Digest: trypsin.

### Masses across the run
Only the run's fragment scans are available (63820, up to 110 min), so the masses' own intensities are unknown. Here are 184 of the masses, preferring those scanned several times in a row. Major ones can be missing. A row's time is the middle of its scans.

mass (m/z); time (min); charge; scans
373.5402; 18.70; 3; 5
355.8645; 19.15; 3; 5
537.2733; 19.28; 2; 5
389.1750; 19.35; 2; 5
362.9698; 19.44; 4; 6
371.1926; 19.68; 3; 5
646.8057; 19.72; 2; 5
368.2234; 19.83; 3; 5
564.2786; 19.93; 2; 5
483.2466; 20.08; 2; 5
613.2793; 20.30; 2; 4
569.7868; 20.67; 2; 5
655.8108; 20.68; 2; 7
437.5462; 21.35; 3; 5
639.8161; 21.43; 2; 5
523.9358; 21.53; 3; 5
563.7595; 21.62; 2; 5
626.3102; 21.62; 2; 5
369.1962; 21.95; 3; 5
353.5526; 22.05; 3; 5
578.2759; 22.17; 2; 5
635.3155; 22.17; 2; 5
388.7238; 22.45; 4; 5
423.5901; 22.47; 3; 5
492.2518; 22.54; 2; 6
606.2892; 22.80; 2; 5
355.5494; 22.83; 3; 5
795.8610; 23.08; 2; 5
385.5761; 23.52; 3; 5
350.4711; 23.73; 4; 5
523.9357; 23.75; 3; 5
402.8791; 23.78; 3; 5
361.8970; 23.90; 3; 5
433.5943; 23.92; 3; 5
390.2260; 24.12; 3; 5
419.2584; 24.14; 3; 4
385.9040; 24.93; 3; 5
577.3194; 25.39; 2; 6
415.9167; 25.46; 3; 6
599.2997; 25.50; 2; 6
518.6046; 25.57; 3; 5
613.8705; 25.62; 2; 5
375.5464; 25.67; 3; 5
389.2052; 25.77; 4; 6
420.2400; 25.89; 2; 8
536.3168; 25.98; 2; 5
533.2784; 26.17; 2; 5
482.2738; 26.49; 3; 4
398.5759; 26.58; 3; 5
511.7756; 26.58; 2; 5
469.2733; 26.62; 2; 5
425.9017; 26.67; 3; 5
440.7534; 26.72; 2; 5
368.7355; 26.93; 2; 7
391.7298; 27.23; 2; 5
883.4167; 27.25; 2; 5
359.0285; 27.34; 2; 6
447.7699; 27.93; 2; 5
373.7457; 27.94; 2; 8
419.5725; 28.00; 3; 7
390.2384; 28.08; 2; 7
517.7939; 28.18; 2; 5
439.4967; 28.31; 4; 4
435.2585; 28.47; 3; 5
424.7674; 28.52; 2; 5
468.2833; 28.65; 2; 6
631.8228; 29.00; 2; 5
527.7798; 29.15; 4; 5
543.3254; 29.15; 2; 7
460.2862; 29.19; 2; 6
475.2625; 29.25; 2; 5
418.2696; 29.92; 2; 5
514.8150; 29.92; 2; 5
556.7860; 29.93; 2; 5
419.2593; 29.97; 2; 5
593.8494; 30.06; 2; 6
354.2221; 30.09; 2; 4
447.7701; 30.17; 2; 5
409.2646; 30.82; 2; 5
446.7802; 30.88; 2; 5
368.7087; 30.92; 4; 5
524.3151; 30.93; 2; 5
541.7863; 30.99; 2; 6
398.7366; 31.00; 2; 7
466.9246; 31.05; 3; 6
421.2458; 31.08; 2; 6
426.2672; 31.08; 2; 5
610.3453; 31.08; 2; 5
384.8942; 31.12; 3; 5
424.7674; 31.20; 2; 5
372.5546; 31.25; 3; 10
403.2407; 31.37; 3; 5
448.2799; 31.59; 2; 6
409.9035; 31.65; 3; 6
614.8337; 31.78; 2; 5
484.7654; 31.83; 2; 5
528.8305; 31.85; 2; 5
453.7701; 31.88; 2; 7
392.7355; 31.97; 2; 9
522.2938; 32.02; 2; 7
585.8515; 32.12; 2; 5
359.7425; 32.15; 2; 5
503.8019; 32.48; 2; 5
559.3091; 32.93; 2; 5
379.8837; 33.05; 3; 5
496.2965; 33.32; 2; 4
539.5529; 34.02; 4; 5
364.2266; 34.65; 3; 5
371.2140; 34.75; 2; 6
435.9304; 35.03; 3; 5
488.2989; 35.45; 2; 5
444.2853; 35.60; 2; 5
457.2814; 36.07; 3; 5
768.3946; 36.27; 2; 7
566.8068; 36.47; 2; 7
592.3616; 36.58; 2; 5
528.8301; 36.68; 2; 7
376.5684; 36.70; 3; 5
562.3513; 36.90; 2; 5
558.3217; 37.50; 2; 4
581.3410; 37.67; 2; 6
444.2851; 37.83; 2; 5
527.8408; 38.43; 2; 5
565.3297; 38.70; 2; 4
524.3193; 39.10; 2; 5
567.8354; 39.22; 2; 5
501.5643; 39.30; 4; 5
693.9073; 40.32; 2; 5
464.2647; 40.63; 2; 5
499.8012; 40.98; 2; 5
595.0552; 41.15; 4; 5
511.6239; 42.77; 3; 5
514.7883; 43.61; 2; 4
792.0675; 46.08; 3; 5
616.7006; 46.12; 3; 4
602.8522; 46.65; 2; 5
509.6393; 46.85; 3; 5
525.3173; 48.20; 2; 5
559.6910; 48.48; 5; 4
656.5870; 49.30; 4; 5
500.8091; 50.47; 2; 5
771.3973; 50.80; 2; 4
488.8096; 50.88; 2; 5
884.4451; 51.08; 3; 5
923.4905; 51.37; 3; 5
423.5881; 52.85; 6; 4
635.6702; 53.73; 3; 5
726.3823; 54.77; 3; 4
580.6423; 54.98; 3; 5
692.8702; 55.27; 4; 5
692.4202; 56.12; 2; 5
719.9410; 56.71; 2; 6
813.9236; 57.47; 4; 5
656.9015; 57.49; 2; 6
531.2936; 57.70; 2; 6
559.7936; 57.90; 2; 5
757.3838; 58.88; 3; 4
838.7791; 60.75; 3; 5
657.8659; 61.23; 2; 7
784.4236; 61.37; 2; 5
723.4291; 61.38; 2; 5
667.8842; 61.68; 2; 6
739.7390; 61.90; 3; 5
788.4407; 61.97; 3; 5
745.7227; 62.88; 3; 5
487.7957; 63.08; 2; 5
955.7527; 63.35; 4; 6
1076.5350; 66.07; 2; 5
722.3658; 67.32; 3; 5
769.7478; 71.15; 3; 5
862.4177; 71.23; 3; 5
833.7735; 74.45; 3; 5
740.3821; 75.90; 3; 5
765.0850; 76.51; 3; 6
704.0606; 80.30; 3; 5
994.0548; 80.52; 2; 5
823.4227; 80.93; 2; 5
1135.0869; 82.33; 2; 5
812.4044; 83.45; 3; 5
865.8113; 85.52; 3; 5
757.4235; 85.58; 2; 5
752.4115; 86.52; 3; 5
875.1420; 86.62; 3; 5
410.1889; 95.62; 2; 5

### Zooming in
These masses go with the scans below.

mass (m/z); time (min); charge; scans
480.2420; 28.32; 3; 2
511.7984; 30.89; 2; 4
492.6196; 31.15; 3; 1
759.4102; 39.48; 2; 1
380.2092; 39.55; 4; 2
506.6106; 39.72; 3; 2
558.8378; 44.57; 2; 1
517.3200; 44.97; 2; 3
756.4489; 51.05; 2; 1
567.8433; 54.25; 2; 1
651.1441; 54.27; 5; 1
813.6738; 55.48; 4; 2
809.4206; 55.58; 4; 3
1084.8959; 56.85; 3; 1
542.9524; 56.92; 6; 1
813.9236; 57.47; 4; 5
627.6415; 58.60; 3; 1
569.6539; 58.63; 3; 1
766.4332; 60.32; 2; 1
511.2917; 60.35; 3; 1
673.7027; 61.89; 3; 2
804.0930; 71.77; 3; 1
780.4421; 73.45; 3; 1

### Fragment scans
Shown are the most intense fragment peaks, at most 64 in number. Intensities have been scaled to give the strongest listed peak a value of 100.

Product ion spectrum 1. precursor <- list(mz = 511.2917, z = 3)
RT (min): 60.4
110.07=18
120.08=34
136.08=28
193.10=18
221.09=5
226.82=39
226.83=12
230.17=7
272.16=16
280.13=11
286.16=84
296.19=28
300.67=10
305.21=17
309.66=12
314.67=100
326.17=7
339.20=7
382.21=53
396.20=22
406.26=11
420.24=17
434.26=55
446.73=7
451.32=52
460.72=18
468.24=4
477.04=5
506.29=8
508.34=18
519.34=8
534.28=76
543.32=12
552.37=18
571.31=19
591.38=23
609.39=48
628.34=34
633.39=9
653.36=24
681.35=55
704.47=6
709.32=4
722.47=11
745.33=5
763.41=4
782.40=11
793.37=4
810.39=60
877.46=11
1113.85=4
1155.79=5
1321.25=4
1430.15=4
Marked peaks:
120.08	immonium F
296.19	y3-H2O++
305.21	intact tag
420.24	b1
451.32	y1
506.29	a2
534.28	b2
552.37	y2
591.38	y3-H2O
609.39	y3
653.36	a3
681.35	b3
704.47	y4-H2O
722.47	y4
782.40	a4
793.37	b4-NH3
810.39	b4
Interpretation: [TMTpro]-DNFELGTK[TMTpro]
Est. probability: 0.99

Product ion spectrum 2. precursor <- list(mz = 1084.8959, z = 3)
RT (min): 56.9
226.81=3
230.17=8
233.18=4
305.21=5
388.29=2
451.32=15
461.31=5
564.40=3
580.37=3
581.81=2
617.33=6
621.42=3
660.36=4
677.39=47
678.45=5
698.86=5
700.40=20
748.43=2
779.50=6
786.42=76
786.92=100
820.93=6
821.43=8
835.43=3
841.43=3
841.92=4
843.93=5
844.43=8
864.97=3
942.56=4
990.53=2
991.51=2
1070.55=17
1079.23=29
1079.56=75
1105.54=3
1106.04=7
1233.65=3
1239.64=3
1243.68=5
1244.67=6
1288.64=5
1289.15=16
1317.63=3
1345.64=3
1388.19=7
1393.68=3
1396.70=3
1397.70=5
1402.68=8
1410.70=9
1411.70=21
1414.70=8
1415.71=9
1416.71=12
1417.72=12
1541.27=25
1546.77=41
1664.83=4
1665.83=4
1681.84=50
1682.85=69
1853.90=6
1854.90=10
Marked peaks:
305.21	intact tag
451.32	y1
461.31	b1
564.40	y2
581.81	b8++
617.33	b9++
621.42	y3
660.36	b3-NH3
677.39	b3
678.45	y4
698.86	b10++
700.40	y10++
748.43	b4
779.50	y5
786.42	y12++
786.92	y12++ M+1
835.43	y13-NH3++
841.43	b13++
841.92	b13++ M+1
843.93	y13++
844.43	y13++ M+1
942.56	y6
990.53	b6
1079.23	parent-NH3+++
1079.56	parent-NH3+++ M+1
1105.54	b18++
1106.04	b18++ M+1
1233.65	b9
1243.68	y9
1244.67	y9 M+1
1288.64	y22++
1289.15	y22++ M+1
1388.19	y24-NH3++
1396.70	b10
1397.70	b10 M+1
1664.83	b13-NH3
1665.83	b13-NH3 M+1
1681.84	b13
1682.85	b13 M+1
1853.90	b15
1854.90	b15 M+1
Interpretation: [TMTpro]-RTDAQNTAAYIGN[Deamidated]GDRAETYTGGLK[TMTpro]
Est. probability: 0.99

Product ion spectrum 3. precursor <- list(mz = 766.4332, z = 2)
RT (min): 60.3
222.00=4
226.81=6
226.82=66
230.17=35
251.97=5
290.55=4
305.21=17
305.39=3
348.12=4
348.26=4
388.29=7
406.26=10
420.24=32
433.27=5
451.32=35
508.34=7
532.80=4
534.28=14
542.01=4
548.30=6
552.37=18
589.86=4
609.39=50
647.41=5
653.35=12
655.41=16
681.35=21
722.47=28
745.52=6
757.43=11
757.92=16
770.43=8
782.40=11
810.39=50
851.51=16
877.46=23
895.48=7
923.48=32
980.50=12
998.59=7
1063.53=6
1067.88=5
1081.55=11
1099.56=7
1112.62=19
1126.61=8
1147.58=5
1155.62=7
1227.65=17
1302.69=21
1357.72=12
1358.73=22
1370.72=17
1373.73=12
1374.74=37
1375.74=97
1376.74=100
Same neutral mass as scan 1, at another charge and at about the same time. Shared peaks include scan 1's b1, b2, b3, b4, y1, y2, y3 and y4.
Marked peaks:
305.21	intact tag
420.24	b1
451.32	y1
534.28	b2
548.30	y7-NH3++
552.37	y2
609.39	y3
653.35	a3
681.35	b3
722.47	y4
757.43	parent-H2O++
757.92	parent-NH3++
782.40	a4
810.39	b4
851.51	y5
895.48	a5
923.48	b5
980.50	b6
998.59	y6
1063.53	b7-H2O
1081.55	b7
1112.62	y7
Interpretation: [TMTpro]-DNFELGTK[TMTpro]
Est. probability: 0.99

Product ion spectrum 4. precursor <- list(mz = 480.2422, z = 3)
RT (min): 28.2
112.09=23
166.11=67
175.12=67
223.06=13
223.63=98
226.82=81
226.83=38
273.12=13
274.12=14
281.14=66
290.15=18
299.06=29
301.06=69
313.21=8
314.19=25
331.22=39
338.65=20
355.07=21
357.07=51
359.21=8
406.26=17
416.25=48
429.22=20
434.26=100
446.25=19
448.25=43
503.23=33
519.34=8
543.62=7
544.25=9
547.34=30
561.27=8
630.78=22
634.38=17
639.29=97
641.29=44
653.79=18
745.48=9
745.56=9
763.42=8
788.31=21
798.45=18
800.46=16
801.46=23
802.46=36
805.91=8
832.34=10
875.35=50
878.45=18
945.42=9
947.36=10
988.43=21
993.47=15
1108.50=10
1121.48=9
Marked peaks:
112.09	immonium R-NH3
166.11	y2++
175.12	y1
223.63	y3++
281.14	y4++
313.21	y2-H2O
314.19	y2-NH3
331.22	y2
338.65	y5++
406.26	a1
429.22	y3-NH3
434.26	b1
446.25	y3
503.23	y8++
519.34	a2
544.25	y4-NH3
547.34	b2
561.27	y4
634.38	b3
763.42	b4
788.31	y6-NH3
875.35	y7-NH3
878.45	b5
988.43	y8-NH3
993.47	b6
1108.50	b7
Interpretation: [TMTpro]-EISEDDDRR
Est. probability: 0.99

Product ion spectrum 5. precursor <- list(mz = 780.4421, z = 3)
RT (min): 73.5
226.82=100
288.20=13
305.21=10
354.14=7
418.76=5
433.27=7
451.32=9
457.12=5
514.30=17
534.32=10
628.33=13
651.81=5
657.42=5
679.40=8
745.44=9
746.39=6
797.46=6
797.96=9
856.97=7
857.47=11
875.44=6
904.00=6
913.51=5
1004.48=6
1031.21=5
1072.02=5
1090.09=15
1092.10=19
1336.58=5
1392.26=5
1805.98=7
Marked peaks:
288.20	y2
305.21	intact tag
433.27	b1
514.30	y4
534.32	b2
746.39	b4
797.46	y10++
797.96	y10++ M+1
856.97	b9++
857.47	b9++ M+1
875.44	b5
913.51	b10++
1004.48	b6
Interpretation: [TMTpro]-QTPDEEYLK[TMTpro]IPELR
Est. probability: 0.99

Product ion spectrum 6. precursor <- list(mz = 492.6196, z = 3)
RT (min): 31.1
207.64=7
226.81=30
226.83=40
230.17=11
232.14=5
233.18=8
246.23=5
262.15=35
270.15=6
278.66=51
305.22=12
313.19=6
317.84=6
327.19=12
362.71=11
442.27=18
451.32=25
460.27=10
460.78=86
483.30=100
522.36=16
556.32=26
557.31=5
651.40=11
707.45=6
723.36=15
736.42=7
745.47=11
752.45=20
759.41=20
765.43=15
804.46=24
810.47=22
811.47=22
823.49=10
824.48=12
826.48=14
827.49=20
Marked peaks:
270.15	b2-NH3++
278.66	b2++
305.22	intact tag
327.19	b3++
362.71	b4++
442.27	b1
451.32	y1
460.78	y6++
522.36	y2
556.32	b2
651.40	y3
752.45	y4
823.49	y5
Interpretation: [TMTpro]-HNPATQ[Deamidated]AK[TMTpro]
Est. probability: 0.99

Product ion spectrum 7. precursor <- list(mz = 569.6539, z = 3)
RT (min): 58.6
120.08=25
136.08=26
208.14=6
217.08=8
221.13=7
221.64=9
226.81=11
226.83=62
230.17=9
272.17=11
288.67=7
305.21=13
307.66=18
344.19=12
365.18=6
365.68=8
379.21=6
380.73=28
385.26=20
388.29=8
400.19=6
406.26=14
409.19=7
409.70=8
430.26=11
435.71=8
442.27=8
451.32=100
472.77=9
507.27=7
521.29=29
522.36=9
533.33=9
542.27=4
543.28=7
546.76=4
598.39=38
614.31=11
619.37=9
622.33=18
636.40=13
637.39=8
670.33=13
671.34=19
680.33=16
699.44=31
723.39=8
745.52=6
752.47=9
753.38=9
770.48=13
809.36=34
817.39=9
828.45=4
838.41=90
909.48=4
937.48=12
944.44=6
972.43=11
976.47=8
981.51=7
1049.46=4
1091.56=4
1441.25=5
Marked peaks:
120.08	immonium F
217.08	int N[Deamidated]T
305.21	intact tag
406.26	b1
451.32	y1
521.29	b2
598.39	y2
622.33	b3
699.44	y3
723.39	b4
752.47	y4-H2O
770.48	y4
838.41	b5
909.48	a6
937.48	b6
1091.56	b8-H2O
Interpretation: [TMTpro]-TN[Deamidated]TTDVATFK[TMTpro]
Est. probability: 0.99

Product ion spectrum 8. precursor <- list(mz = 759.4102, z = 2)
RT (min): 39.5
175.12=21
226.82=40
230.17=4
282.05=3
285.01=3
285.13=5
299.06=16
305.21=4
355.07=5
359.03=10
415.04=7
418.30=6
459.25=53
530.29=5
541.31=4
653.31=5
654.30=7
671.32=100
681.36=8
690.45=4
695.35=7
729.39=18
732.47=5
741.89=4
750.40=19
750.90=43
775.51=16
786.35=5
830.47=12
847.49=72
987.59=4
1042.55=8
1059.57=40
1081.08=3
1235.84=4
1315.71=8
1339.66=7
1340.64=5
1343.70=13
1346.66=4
Marked peaks:
175.12	y1
285.13	int FH
305.21	intact tag
418.30	b1
459.25	y3
530.29	b7++
653.31	y5-H2O
654.30	y5-NH3
671.32	y5
732.47	b4
750.40	parent-H2O++
750.90	parent-NH3++
786.35	y6
830.47	b5-NH3
847.49	b5
1042.55	b7-NH3
1059.57	b7
1315.71	a9
1343.70	b9
Interpretation: [TMTpro]-LTGRDPDFHR
Est. probability: 0.99

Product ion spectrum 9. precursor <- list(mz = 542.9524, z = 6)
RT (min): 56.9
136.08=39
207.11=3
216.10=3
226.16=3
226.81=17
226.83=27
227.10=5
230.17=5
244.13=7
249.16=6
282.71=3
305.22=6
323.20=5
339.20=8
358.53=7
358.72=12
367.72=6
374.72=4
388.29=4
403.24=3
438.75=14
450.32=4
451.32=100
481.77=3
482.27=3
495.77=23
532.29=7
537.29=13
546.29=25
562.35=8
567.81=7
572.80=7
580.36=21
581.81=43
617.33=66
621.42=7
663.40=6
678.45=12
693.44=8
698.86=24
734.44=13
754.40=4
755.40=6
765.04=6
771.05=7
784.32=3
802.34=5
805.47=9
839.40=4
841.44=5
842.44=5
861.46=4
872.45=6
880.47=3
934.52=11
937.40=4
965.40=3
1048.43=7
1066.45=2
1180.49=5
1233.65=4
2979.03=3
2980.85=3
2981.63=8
Same neutral mass as scan 2, at another charge and at about the same time. The peaks in common include that scan's b8++, b9, b9++, b10++, y1, y3 and y4.
Marked peaks:
136.08	immonium Y
216.10	int NT
226.16	y1++
244.13	int TAA
282.71	y2++
305.22	intact tag
339.20	b3++
374.72	b4++
438.75	b5++
451.32	y1
495.77	b6++
537.29	b7-H2O++
546.29	b7++
572.80	b8-H2O++
581.81	b8++
617.33	b9++
621.42	y3
678.45	y4
698.86	b10++
755.40	b11++
771.05	b19+++
872.45	y14++
1233.65	b9
Interpretation: [TMTpro]-RTDAQNTAAYIGN[Deamidated]GDRAETYTGGLK[TMTpro]
Est. probability: 0.95

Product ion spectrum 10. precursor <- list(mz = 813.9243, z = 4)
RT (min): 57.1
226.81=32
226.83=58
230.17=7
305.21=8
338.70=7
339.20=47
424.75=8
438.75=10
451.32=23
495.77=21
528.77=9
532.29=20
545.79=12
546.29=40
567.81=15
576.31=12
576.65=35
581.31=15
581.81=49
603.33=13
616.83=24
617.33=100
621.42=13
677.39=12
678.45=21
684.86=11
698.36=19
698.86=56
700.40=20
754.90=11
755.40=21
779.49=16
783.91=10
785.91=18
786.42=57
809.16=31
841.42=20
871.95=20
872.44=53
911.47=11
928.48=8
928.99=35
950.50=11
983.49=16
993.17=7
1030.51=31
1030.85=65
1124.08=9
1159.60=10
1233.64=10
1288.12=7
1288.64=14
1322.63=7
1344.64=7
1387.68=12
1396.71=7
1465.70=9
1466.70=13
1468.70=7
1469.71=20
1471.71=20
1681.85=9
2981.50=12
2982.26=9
Same neutral mass as scan 2, at another charge and at about the same time. Shared peaks include scan 2's b13++, y1, y3, y4, y5, y10++, y12++ and y22++.
Marked peaks:
305.21	intact tag
339.20	b3++
438.75	b5++
451.32	y1
495.77	b6++
546.29	b7++
581.81	b8++
617.33	b9++
621.42	y3
677.39	b3
678.45	y4
698.86	b10++
700.40	y10++
755.40	b11++
779.49	y5
783.91	b12++
786.42	y12++
841.42	b13++
872.44	y14++
928.99	y15++
1233.64	b9
1288.12	b21++
1288.64	y22++
1387.68	y24-H2O++
1396.71	b10
1681.85	b13
Interpretation: [TMTpro]-RTDAQNTAAYIGN[Deamidated]GDRAETYTGGLK[TMTpro]
Est. probability: 0.99

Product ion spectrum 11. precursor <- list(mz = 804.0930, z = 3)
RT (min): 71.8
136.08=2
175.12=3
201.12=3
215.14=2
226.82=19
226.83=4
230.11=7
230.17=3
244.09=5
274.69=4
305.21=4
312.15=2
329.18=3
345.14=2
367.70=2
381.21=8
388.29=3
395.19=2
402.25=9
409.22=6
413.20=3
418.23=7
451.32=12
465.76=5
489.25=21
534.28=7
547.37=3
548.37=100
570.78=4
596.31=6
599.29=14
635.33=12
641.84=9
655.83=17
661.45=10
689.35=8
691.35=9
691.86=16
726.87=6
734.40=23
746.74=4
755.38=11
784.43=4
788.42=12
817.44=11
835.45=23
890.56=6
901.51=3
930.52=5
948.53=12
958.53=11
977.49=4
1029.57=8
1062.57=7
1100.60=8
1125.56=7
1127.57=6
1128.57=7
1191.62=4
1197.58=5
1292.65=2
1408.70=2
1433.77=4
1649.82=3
Marked peaks:
136.08	immonium Y
175.12	y1
305.21	intact tag
381.21	b4++
402.25	y3
489.25	b6++
570.78	b7++
599.29	b8++
655.83	b9++
689.35	y6
691.35	b10++
726.87	b11++
755.38	b12++
788.42	y7
901.51	y8
958.53	y9
977.49	b6
1029.57	y10
1100.60	y11
1197.58	b8
1292.65	b9-H2O
1433.77	y14
Interpretation: [TMTpro]-RANDTDYGLAAGIVTADLNR
Est. probability: 0.99
Looks chimeric with: [TMTpro]-GGDTVTLNETDLTQIPK[TMTpro] [z=3] - y1 451.32, b3 534.28, y2 548.37, b4 635.33, y3 661.45, b5 734.40, b6 835.45, y5 890.56, b7 948.53, b8 1062.57, b9 1191.62

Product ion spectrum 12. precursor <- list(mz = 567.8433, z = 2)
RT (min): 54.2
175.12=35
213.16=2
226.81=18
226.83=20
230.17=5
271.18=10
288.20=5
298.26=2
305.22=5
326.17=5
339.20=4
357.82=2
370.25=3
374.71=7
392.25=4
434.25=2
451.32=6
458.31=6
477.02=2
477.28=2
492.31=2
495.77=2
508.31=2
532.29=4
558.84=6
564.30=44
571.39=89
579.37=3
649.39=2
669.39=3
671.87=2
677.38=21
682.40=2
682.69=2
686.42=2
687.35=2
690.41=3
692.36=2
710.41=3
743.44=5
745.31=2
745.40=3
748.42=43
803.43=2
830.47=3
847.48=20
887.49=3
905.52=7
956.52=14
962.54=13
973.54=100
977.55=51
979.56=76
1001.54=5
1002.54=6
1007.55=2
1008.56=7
Marked peaks:
175.12	y1
213.16	int VL
271.18	y2-NH3
288.20	y2
305.22	intact tag
370.25	y3-NH3
392.25	b1
458.31	y4
558.84	parent-H2O++
564.30	b3
571.39	y5
669.39	y6-NH3
677.38	b4
686.42	y6
743.44	y7
748.42	b5
847.48	b6
Interpretation: [TMTpro]-SGDIAVLR
Est. probability: 0.99

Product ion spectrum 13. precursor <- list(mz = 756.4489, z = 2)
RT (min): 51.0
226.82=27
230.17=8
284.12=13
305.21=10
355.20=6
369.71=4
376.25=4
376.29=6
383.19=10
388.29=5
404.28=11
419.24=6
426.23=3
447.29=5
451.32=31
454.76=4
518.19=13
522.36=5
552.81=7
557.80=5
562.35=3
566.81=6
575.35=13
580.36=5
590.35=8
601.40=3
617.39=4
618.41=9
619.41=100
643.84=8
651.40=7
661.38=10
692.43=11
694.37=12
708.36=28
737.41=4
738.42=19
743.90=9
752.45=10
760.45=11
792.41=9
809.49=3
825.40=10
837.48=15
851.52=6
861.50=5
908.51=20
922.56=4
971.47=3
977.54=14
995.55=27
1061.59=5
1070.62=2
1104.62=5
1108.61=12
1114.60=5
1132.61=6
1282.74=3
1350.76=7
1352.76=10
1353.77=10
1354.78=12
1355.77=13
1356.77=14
Marked peaks:
305.21	intact tag
376.29	a1
404.28	b1
451.32	y1
562.35	a3
580.36	y2
590.35	b3
651.40	y3
661.38	b4
752.45	y4
760.45	b5
851.52	y5
861.50	b6
922.56	y6
1061.59	b8
1108.61	y8
Interpretation: [TMTpro]-VGEAVTAEK[TMTpro]
Est. probability: 0.99

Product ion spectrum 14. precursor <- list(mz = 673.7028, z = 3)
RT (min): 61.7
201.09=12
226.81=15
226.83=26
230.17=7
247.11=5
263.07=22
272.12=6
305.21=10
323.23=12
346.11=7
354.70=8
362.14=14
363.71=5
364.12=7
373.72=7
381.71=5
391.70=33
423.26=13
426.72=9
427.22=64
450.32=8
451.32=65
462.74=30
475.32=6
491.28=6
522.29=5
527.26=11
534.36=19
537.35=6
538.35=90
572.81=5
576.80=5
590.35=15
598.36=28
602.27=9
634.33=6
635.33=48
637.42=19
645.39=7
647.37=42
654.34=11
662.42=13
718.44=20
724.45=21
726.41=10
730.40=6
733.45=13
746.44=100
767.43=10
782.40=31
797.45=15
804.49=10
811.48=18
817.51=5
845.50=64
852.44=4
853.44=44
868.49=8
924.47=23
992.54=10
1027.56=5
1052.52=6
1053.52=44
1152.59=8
Marked peaks:
272.12	int DGV
305.21	intact tag
346.11	int M[Oxidation]DT-H2O
362.14	int VM[Oxidation]D
364.12	int M[Oxidation]DT
451.32	y1
475.32	b2
538.35	y2
590.35	b3
637.42	y3
647.37	b4
718.44	a5
724.45	y4
746.44	b5
811.48	y5
817.51	a6
845.50	b6
992.54	b7
1027.56	y7
Interpretation: [TMTpro]-GLDGVVM[Oxidation]DTSSVSK[TMTpro]
Est. probability: 0.99

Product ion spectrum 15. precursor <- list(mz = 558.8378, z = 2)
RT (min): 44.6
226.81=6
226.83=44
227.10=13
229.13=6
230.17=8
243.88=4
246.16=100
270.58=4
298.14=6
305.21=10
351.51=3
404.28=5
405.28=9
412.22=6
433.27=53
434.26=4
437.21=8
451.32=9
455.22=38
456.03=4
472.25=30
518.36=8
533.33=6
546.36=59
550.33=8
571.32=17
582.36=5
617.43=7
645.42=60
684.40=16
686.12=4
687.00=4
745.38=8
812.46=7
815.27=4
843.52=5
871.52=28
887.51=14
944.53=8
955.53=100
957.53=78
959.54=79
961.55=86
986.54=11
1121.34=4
Marked peaks:
227.10	int PE
229.13	y2-NH3
246.16	y2
298.14	int PEA
305.21	intact tag
405.28	a1
433.27	b1
455.22	y4-NH3
472.25	y4
518.36	a2
546.36	b2
550.33	parent-NH3++
571.32	y5
617.43	a3
645.42	b3
684.40	y6
843.52	a5
871.52	b5
Interpretation: [TMTpro]-QIVPEAR
Est. probability: 0.85

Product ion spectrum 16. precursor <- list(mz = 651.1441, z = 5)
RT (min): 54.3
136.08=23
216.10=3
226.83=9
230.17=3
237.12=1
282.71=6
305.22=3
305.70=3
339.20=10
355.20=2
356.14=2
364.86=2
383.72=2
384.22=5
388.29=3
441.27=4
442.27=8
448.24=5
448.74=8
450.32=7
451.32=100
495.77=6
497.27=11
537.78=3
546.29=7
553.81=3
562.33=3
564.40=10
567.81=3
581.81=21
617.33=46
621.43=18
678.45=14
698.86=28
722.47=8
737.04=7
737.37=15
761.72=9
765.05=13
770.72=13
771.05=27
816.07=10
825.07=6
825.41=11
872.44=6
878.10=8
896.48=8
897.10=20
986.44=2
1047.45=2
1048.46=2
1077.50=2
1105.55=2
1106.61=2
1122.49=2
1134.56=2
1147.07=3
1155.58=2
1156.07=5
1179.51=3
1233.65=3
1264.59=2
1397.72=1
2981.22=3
Compared with scan 2, this peptide measures about 0.98 Da lighter. Recurring here: scan 2's b8++, b9, b9++, b10++, y1, y2, y3 and y4.
Marked peaks:
136.08	immonium Y
216.10	int NT
282.71	y2++
305.22	intact tag
339.20	b3++
451.32	y1
495.77	b6++
537.78	b7-NH3++
546.29	b7++
564.40	y2
581.81	b8++
617.33	b9++
621.43	y3
678.45	y4
698.86	b10++
737.04	b18+++
737.37	b18+++ M+1
770.72	b19+++
771.05	b19+++ M+1
825.07	b20+++
825.41	b20+++ M+1
1155.58	b19++
1156.07	b19++ M+1
1233.65	b9
Interpretation: [TMTpro]-RTDAQNTAAYIGNGDRAETYTGGLK[TMTpro]
Est. probability: 0.99

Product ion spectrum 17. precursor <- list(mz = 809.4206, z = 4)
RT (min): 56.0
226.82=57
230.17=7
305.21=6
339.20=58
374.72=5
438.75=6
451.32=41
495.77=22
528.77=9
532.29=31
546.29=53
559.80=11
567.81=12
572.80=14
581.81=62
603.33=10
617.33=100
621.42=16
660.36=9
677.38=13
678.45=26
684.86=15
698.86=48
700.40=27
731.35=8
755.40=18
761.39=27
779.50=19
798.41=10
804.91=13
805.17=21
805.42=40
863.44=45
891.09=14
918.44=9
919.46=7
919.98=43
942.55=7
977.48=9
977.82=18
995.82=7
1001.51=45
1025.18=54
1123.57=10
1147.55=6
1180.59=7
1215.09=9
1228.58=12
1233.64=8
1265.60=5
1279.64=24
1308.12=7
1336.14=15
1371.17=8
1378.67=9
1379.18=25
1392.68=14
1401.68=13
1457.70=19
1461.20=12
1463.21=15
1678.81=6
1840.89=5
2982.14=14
Against scan 16, the neutral mass is about 17.03 Da lighter. Shared peaks include scan 16's b7++, b8++, b9, b9++, b10++, y1, y3 and y4. Shifted by that mass, divided by the ion's charge: scan 16's b18+++ to 731.35.
Marked peaks:
305.21	intact tag
339.20	b3++
374.72	b4++
438.75	b5++
451.32	y1
495.77	b6++
546.29	b7++
572.80	b8-H2O++
581.81	b8++
617.33	b9++
621.42	y3
660.36	b3-NH3
677.38	b3
678.45	y4
698.86	b10++
700.40	y10++
731.35	b18+++
755.40	b11++
779.50	y5
804.91	parent-H2O++++
805.17	parent-NH3++++
805.42	parent-NH3++++ M+1
863.44	y14++
891.09	b23+++
918.44	b15++
919.98	y15++
942.55	y6
1001.51	y16++
1228.58	b20++
1233.64	b9
1279.64	y22++
1336.14	b23++
1378.67	y24-H2O++
1379.18	y24-H2O++ M+1
1392.68	b24++
Interpretation: [TMTpro]-RTDAQNTAAYIGN[Ammonia-loss]GDRAETYTGGLK[TMTpro]
Est. probability: 0.70

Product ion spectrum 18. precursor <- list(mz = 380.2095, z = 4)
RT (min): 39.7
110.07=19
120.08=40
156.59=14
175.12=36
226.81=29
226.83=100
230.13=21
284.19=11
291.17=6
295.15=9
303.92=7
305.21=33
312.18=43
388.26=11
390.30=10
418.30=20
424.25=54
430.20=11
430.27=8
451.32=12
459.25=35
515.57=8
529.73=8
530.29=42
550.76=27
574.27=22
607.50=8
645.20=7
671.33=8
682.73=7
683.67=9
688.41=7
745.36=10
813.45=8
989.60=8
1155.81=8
The same neutral mass as scan 8, in a different charge state and at about the same time. The peaks in common include that scan's b1, b7++, y1, y3 and y5.
Marked peaks:
110.07	immonium H
120.08	immonium F
156.59	y2++
175.12	y1
230.13	y3++
295.15	y2-NH3
305.21	intact tag
312.18	y2
390.30	a1
418.30	b1
424.25	b5++
430.20	int TGRD
459.25	y3
530.29	b7++
550.76	y9++
574.27	y4
671.33	y5
Interpretation: [TMTpro]-LTGRDPDFHR
Est. probability: 0.99

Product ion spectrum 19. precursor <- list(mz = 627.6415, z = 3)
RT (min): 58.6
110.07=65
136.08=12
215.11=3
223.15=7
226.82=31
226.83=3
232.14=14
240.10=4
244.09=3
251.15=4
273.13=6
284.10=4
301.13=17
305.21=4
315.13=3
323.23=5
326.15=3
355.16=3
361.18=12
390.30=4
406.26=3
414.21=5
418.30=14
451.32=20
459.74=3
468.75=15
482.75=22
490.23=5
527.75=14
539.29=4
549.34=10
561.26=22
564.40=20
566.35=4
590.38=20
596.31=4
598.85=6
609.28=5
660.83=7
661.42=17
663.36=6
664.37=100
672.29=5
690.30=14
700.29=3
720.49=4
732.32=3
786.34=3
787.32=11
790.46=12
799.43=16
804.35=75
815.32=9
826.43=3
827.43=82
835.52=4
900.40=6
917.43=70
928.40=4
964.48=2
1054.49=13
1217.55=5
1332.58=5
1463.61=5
Marked peaks:
110.07	immonium H
136.08	immonium Y
215.11	y2-NH3
223.15	int HL-CO
232.14	y2
244.09	int NE
251.15	int HL
273.13	int YH-CO
301.13	int YH
305.21	intact tag
315.13	int NEA
361.18	y3
390.30	a1
414.21	int YHL
418.30	b1
482.75	b5++
490.23	y4
527.75	y9++
539.29	b6++
549.34	b2
561.26	y5
596.31	b7++
609.28	y10++
660.83	b8++
664.37	b3
672.29	y6-H2O
690.30	y6
732.32	y12++
786.34	y7-H2O
787.32	y7-NH3
799.43	a4
804.35	y7
827.43	b4
900.40	y8-NH3
917.43	y8
964.48	b5
1054.49	y9
1217.55	y10
1332.58	y11
1463.61	y12
Interpretation: [TMTpro]-LMDYHLNEAEEGR
Est. probability: 0.99

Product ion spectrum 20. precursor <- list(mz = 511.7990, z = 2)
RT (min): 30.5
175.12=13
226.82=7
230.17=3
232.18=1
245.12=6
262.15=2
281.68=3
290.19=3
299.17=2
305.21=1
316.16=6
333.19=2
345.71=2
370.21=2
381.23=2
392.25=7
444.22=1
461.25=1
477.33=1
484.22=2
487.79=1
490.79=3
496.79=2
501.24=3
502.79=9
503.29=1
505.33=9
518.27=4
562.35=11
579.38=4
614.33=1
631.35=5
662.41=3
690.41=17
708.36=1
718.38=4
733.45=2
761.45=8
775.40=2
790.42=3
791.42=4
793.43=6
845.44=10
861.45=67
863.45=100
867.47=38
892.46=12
Marked peaks:
175.12	y1
245.12	y2-NH3
262.15	y2
299.17	int LGQ
305.21	intact tag
316.16	y3-NH3
333.19	y3
370.21	int LGQA
392.25	b1
444.22	y4-NH3
461.25	y4
477.33	a2
501.24	y5-NH3
502.79	parent-H2O++
503.29	parent-NH3++
505.33	b2
518.27	y5
562.35	b3
614.33	y6-NH3
631.35	y6
662.41	a4
690.41	b4
733.45	a5
761.45	b5
Interpretation: [TMTpro]-SLGQASR
Est. probability: 0.65
Could also be: [TMTpro]-SIGQASR 0.35
I/L variants: identical fragment masses.

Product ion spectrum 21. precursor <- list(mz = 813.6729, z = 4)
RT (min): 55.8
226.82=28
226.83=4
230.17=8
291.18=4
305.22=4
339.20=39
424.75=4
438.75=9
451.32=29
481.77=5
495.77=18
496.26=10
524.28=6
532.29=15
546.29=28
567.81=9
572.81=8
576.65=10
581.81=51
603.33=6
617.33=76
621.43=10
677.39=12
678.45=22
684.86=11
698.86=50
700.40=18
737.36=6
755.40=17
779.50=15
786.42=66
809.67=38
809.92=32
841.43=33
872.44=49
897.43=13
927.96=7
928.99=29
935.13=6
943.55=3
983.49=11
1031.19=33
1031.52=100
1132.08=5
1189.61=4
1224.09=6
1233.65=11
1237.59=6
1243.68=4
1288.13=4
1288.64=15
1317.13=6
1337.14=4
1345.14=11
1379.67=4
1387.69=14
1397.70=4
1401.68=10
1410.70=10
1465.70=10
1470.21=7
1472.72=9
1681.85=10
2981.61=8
Same neutral mass as scan 16, in a different charge state, but 2 min later. The peaks in common include that scan's b7++, b8++, b9, b9++, b10++, y1, y3 and y4.
Marked peaks:
305.22	intact tag
339.20	b3++
438.75	b5++
451.32	y1
495.77	b6++
546.29	b7++
572.81	b8-H2O++
581.81	b8++
617.33	b9++
621.43	y3
677.39	b3
678.45	y4
698.86	b10++
700.40	y10++
755.40	b11++
779.50	y5
786.42	y12++
1031.52	b17-H2O++
1233.65	b9
1243.68	y9
1379.67	b10-NH3
1387.69	y24-NH3++
Interpretation: [TMTpro]-RTDAQNTAAYIGNGDRAETYTGGLK[TMTpro]
Est. probability: 0.90

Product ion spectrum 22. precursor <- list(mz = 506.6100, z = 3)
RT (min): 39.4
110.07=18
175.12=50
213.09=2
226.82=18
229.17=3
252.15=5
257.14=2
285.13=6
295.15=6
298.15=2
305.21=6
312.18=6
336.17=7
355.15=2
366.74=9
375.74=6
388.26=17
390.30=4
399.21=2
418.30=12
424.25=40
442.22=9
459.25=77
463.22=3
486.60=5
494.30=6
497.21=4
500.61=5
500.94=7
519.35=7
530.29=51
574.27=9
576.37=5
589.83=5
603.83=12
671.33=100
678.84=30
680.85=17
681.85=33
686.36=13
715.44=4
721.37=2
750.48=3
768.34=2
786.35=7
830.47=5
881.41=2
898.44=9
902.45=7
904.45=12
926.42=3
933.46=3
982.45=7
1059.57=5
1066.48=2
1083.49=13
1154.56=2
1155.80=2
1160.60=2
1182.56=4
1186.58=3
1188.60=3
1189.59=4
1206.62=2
The same neutral mass as scan 18, at another charge and at about the same time. Recurring here: scan 18's b1, b5++, b7++, y1, y2, y3, y4 and y5.
Marked peaks:
110.07	immonium H
175.12	y1
213.09	int DP
257.14	int FH-CO
285.13	int FH
295.15	y2-NH3
305.21	intact tag
312.18	y2
336.17	y5++
366.74	b4++
390.30	a1
418.30	b1
424.25	b5++
442.22	y3-NH3
459.25	y3
463.22	y7-NH3++
497.21	int PDFH
500.61	parent-H2O+++
500.94	parent-NH3+++
519.35	b2
530.29	b7++
574.27	y4
576.37	b3
603.83	b8++
671.33	y5
715.44	b4-NH3
768.34	y6-H2O
786.35	y6
830.47	b5-NH3
982.45	y8-NH3
1059.57	b7
1083.49	y9-NH3
Interpretation: [TMTpro]-LTGRDPDFHR
Est. probability: 0.99

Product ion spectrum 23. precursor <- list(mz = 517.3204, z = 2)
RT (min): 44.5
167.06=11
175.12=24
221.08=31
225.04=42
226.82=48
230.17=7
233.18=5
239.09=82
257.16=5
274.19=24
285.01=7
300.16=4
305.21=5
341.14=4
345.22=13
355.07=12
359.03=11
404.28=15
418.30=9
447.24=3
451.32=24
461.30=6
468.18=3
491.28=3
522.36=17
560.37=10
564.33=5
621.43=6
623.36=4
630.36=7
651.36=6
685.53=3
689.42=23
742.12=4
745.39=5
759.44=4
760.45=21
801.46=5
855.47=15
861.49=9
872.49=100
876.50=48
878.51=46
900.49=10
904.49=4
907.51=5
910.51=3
Marked peaks:
175.12	y1
257.16	y2-NH3
274.19	y2
305.21	intact tag
345.22	y3
404.28	b1
461.30	b2
560.37	b3
630.36	y6
689.42	b4
760.45	b5
Interpretation: [TMTpro]-VGVEAVR
Est. probability: 0.99

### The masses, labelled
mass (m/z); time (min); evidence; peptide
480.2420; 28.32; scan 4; [TMTpro]-EISEDDDRR
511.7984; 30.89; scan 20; [TMTpro]-SLGQASR (I or L uncertain)
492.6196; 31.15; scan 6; [TMTpro]-HNPATQ[Deamidated]AK[TMTpro]
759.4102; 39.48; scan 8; [TMTpro]-LTGRDPDFHR
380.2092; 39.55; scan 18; [TMTpro]-LTGRDPDFHR
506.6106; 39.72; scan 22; [TMTpro]-LTGRDPDFHR
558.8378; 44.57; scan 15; [TMTpro]-QIVPEAR
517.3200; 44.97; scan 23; [TMTpro]-VGVEAVR
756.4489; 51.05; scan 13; [TMTpro]-VGEAVTAEK[TMTpro]
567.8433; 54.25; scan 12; [TMTpro]-SGDIAVLR
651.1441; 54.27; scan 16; [TMTpro]-RTDAQNTAAYIGNGDRAETYTGGLK[TMTpro]
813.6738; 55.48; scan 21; [TMTpro]-RTDAQNTAAYIGNGDRAETYTGGLK[TMTpro]
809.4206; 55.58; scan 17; [TMTpro]-RTDAQNTAAYIGN[Ammonia-loss]GDRAETYTGGLK[TMTpro] (uncertain)
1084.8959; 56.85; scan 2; [TMTpro]-RTDAQNTAAYIGN[Deamidated]GDRAETYTGGLK[TMTpro]
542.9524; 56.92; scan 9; [TMTpro]-RTDAQNTAAYIGN[Deamidated]GDRAETYTGGLK[TMTpro]
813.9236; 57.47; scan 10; [TMTpro]-RTDAQNTAAYIGN[Deamidated]GDRAETYTGGLK[TMTpro]
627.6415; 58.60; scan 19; [TMTpro]-LMDYHLNEAEEGR
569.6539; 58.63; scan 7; [TMTpro]-TN[Deamidated]TTDVATFK[TMTpro]
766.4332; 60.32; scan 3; [TMTpro]-DNFELGTK[TMTpro]
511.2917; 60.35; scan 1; [TMTpro]-DNFELGTK[TMTpro]
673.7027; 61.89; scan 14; [TMTpro]-GLDGVVM[Oxidation]DTSSVSK[TMTpro]
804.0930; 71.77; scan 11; [TMTpro]-RANDTDYGLAAGIVTADLNR
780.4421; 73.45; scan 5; [TMTpro]-QTPDEEYLK[TMTpro]IPELR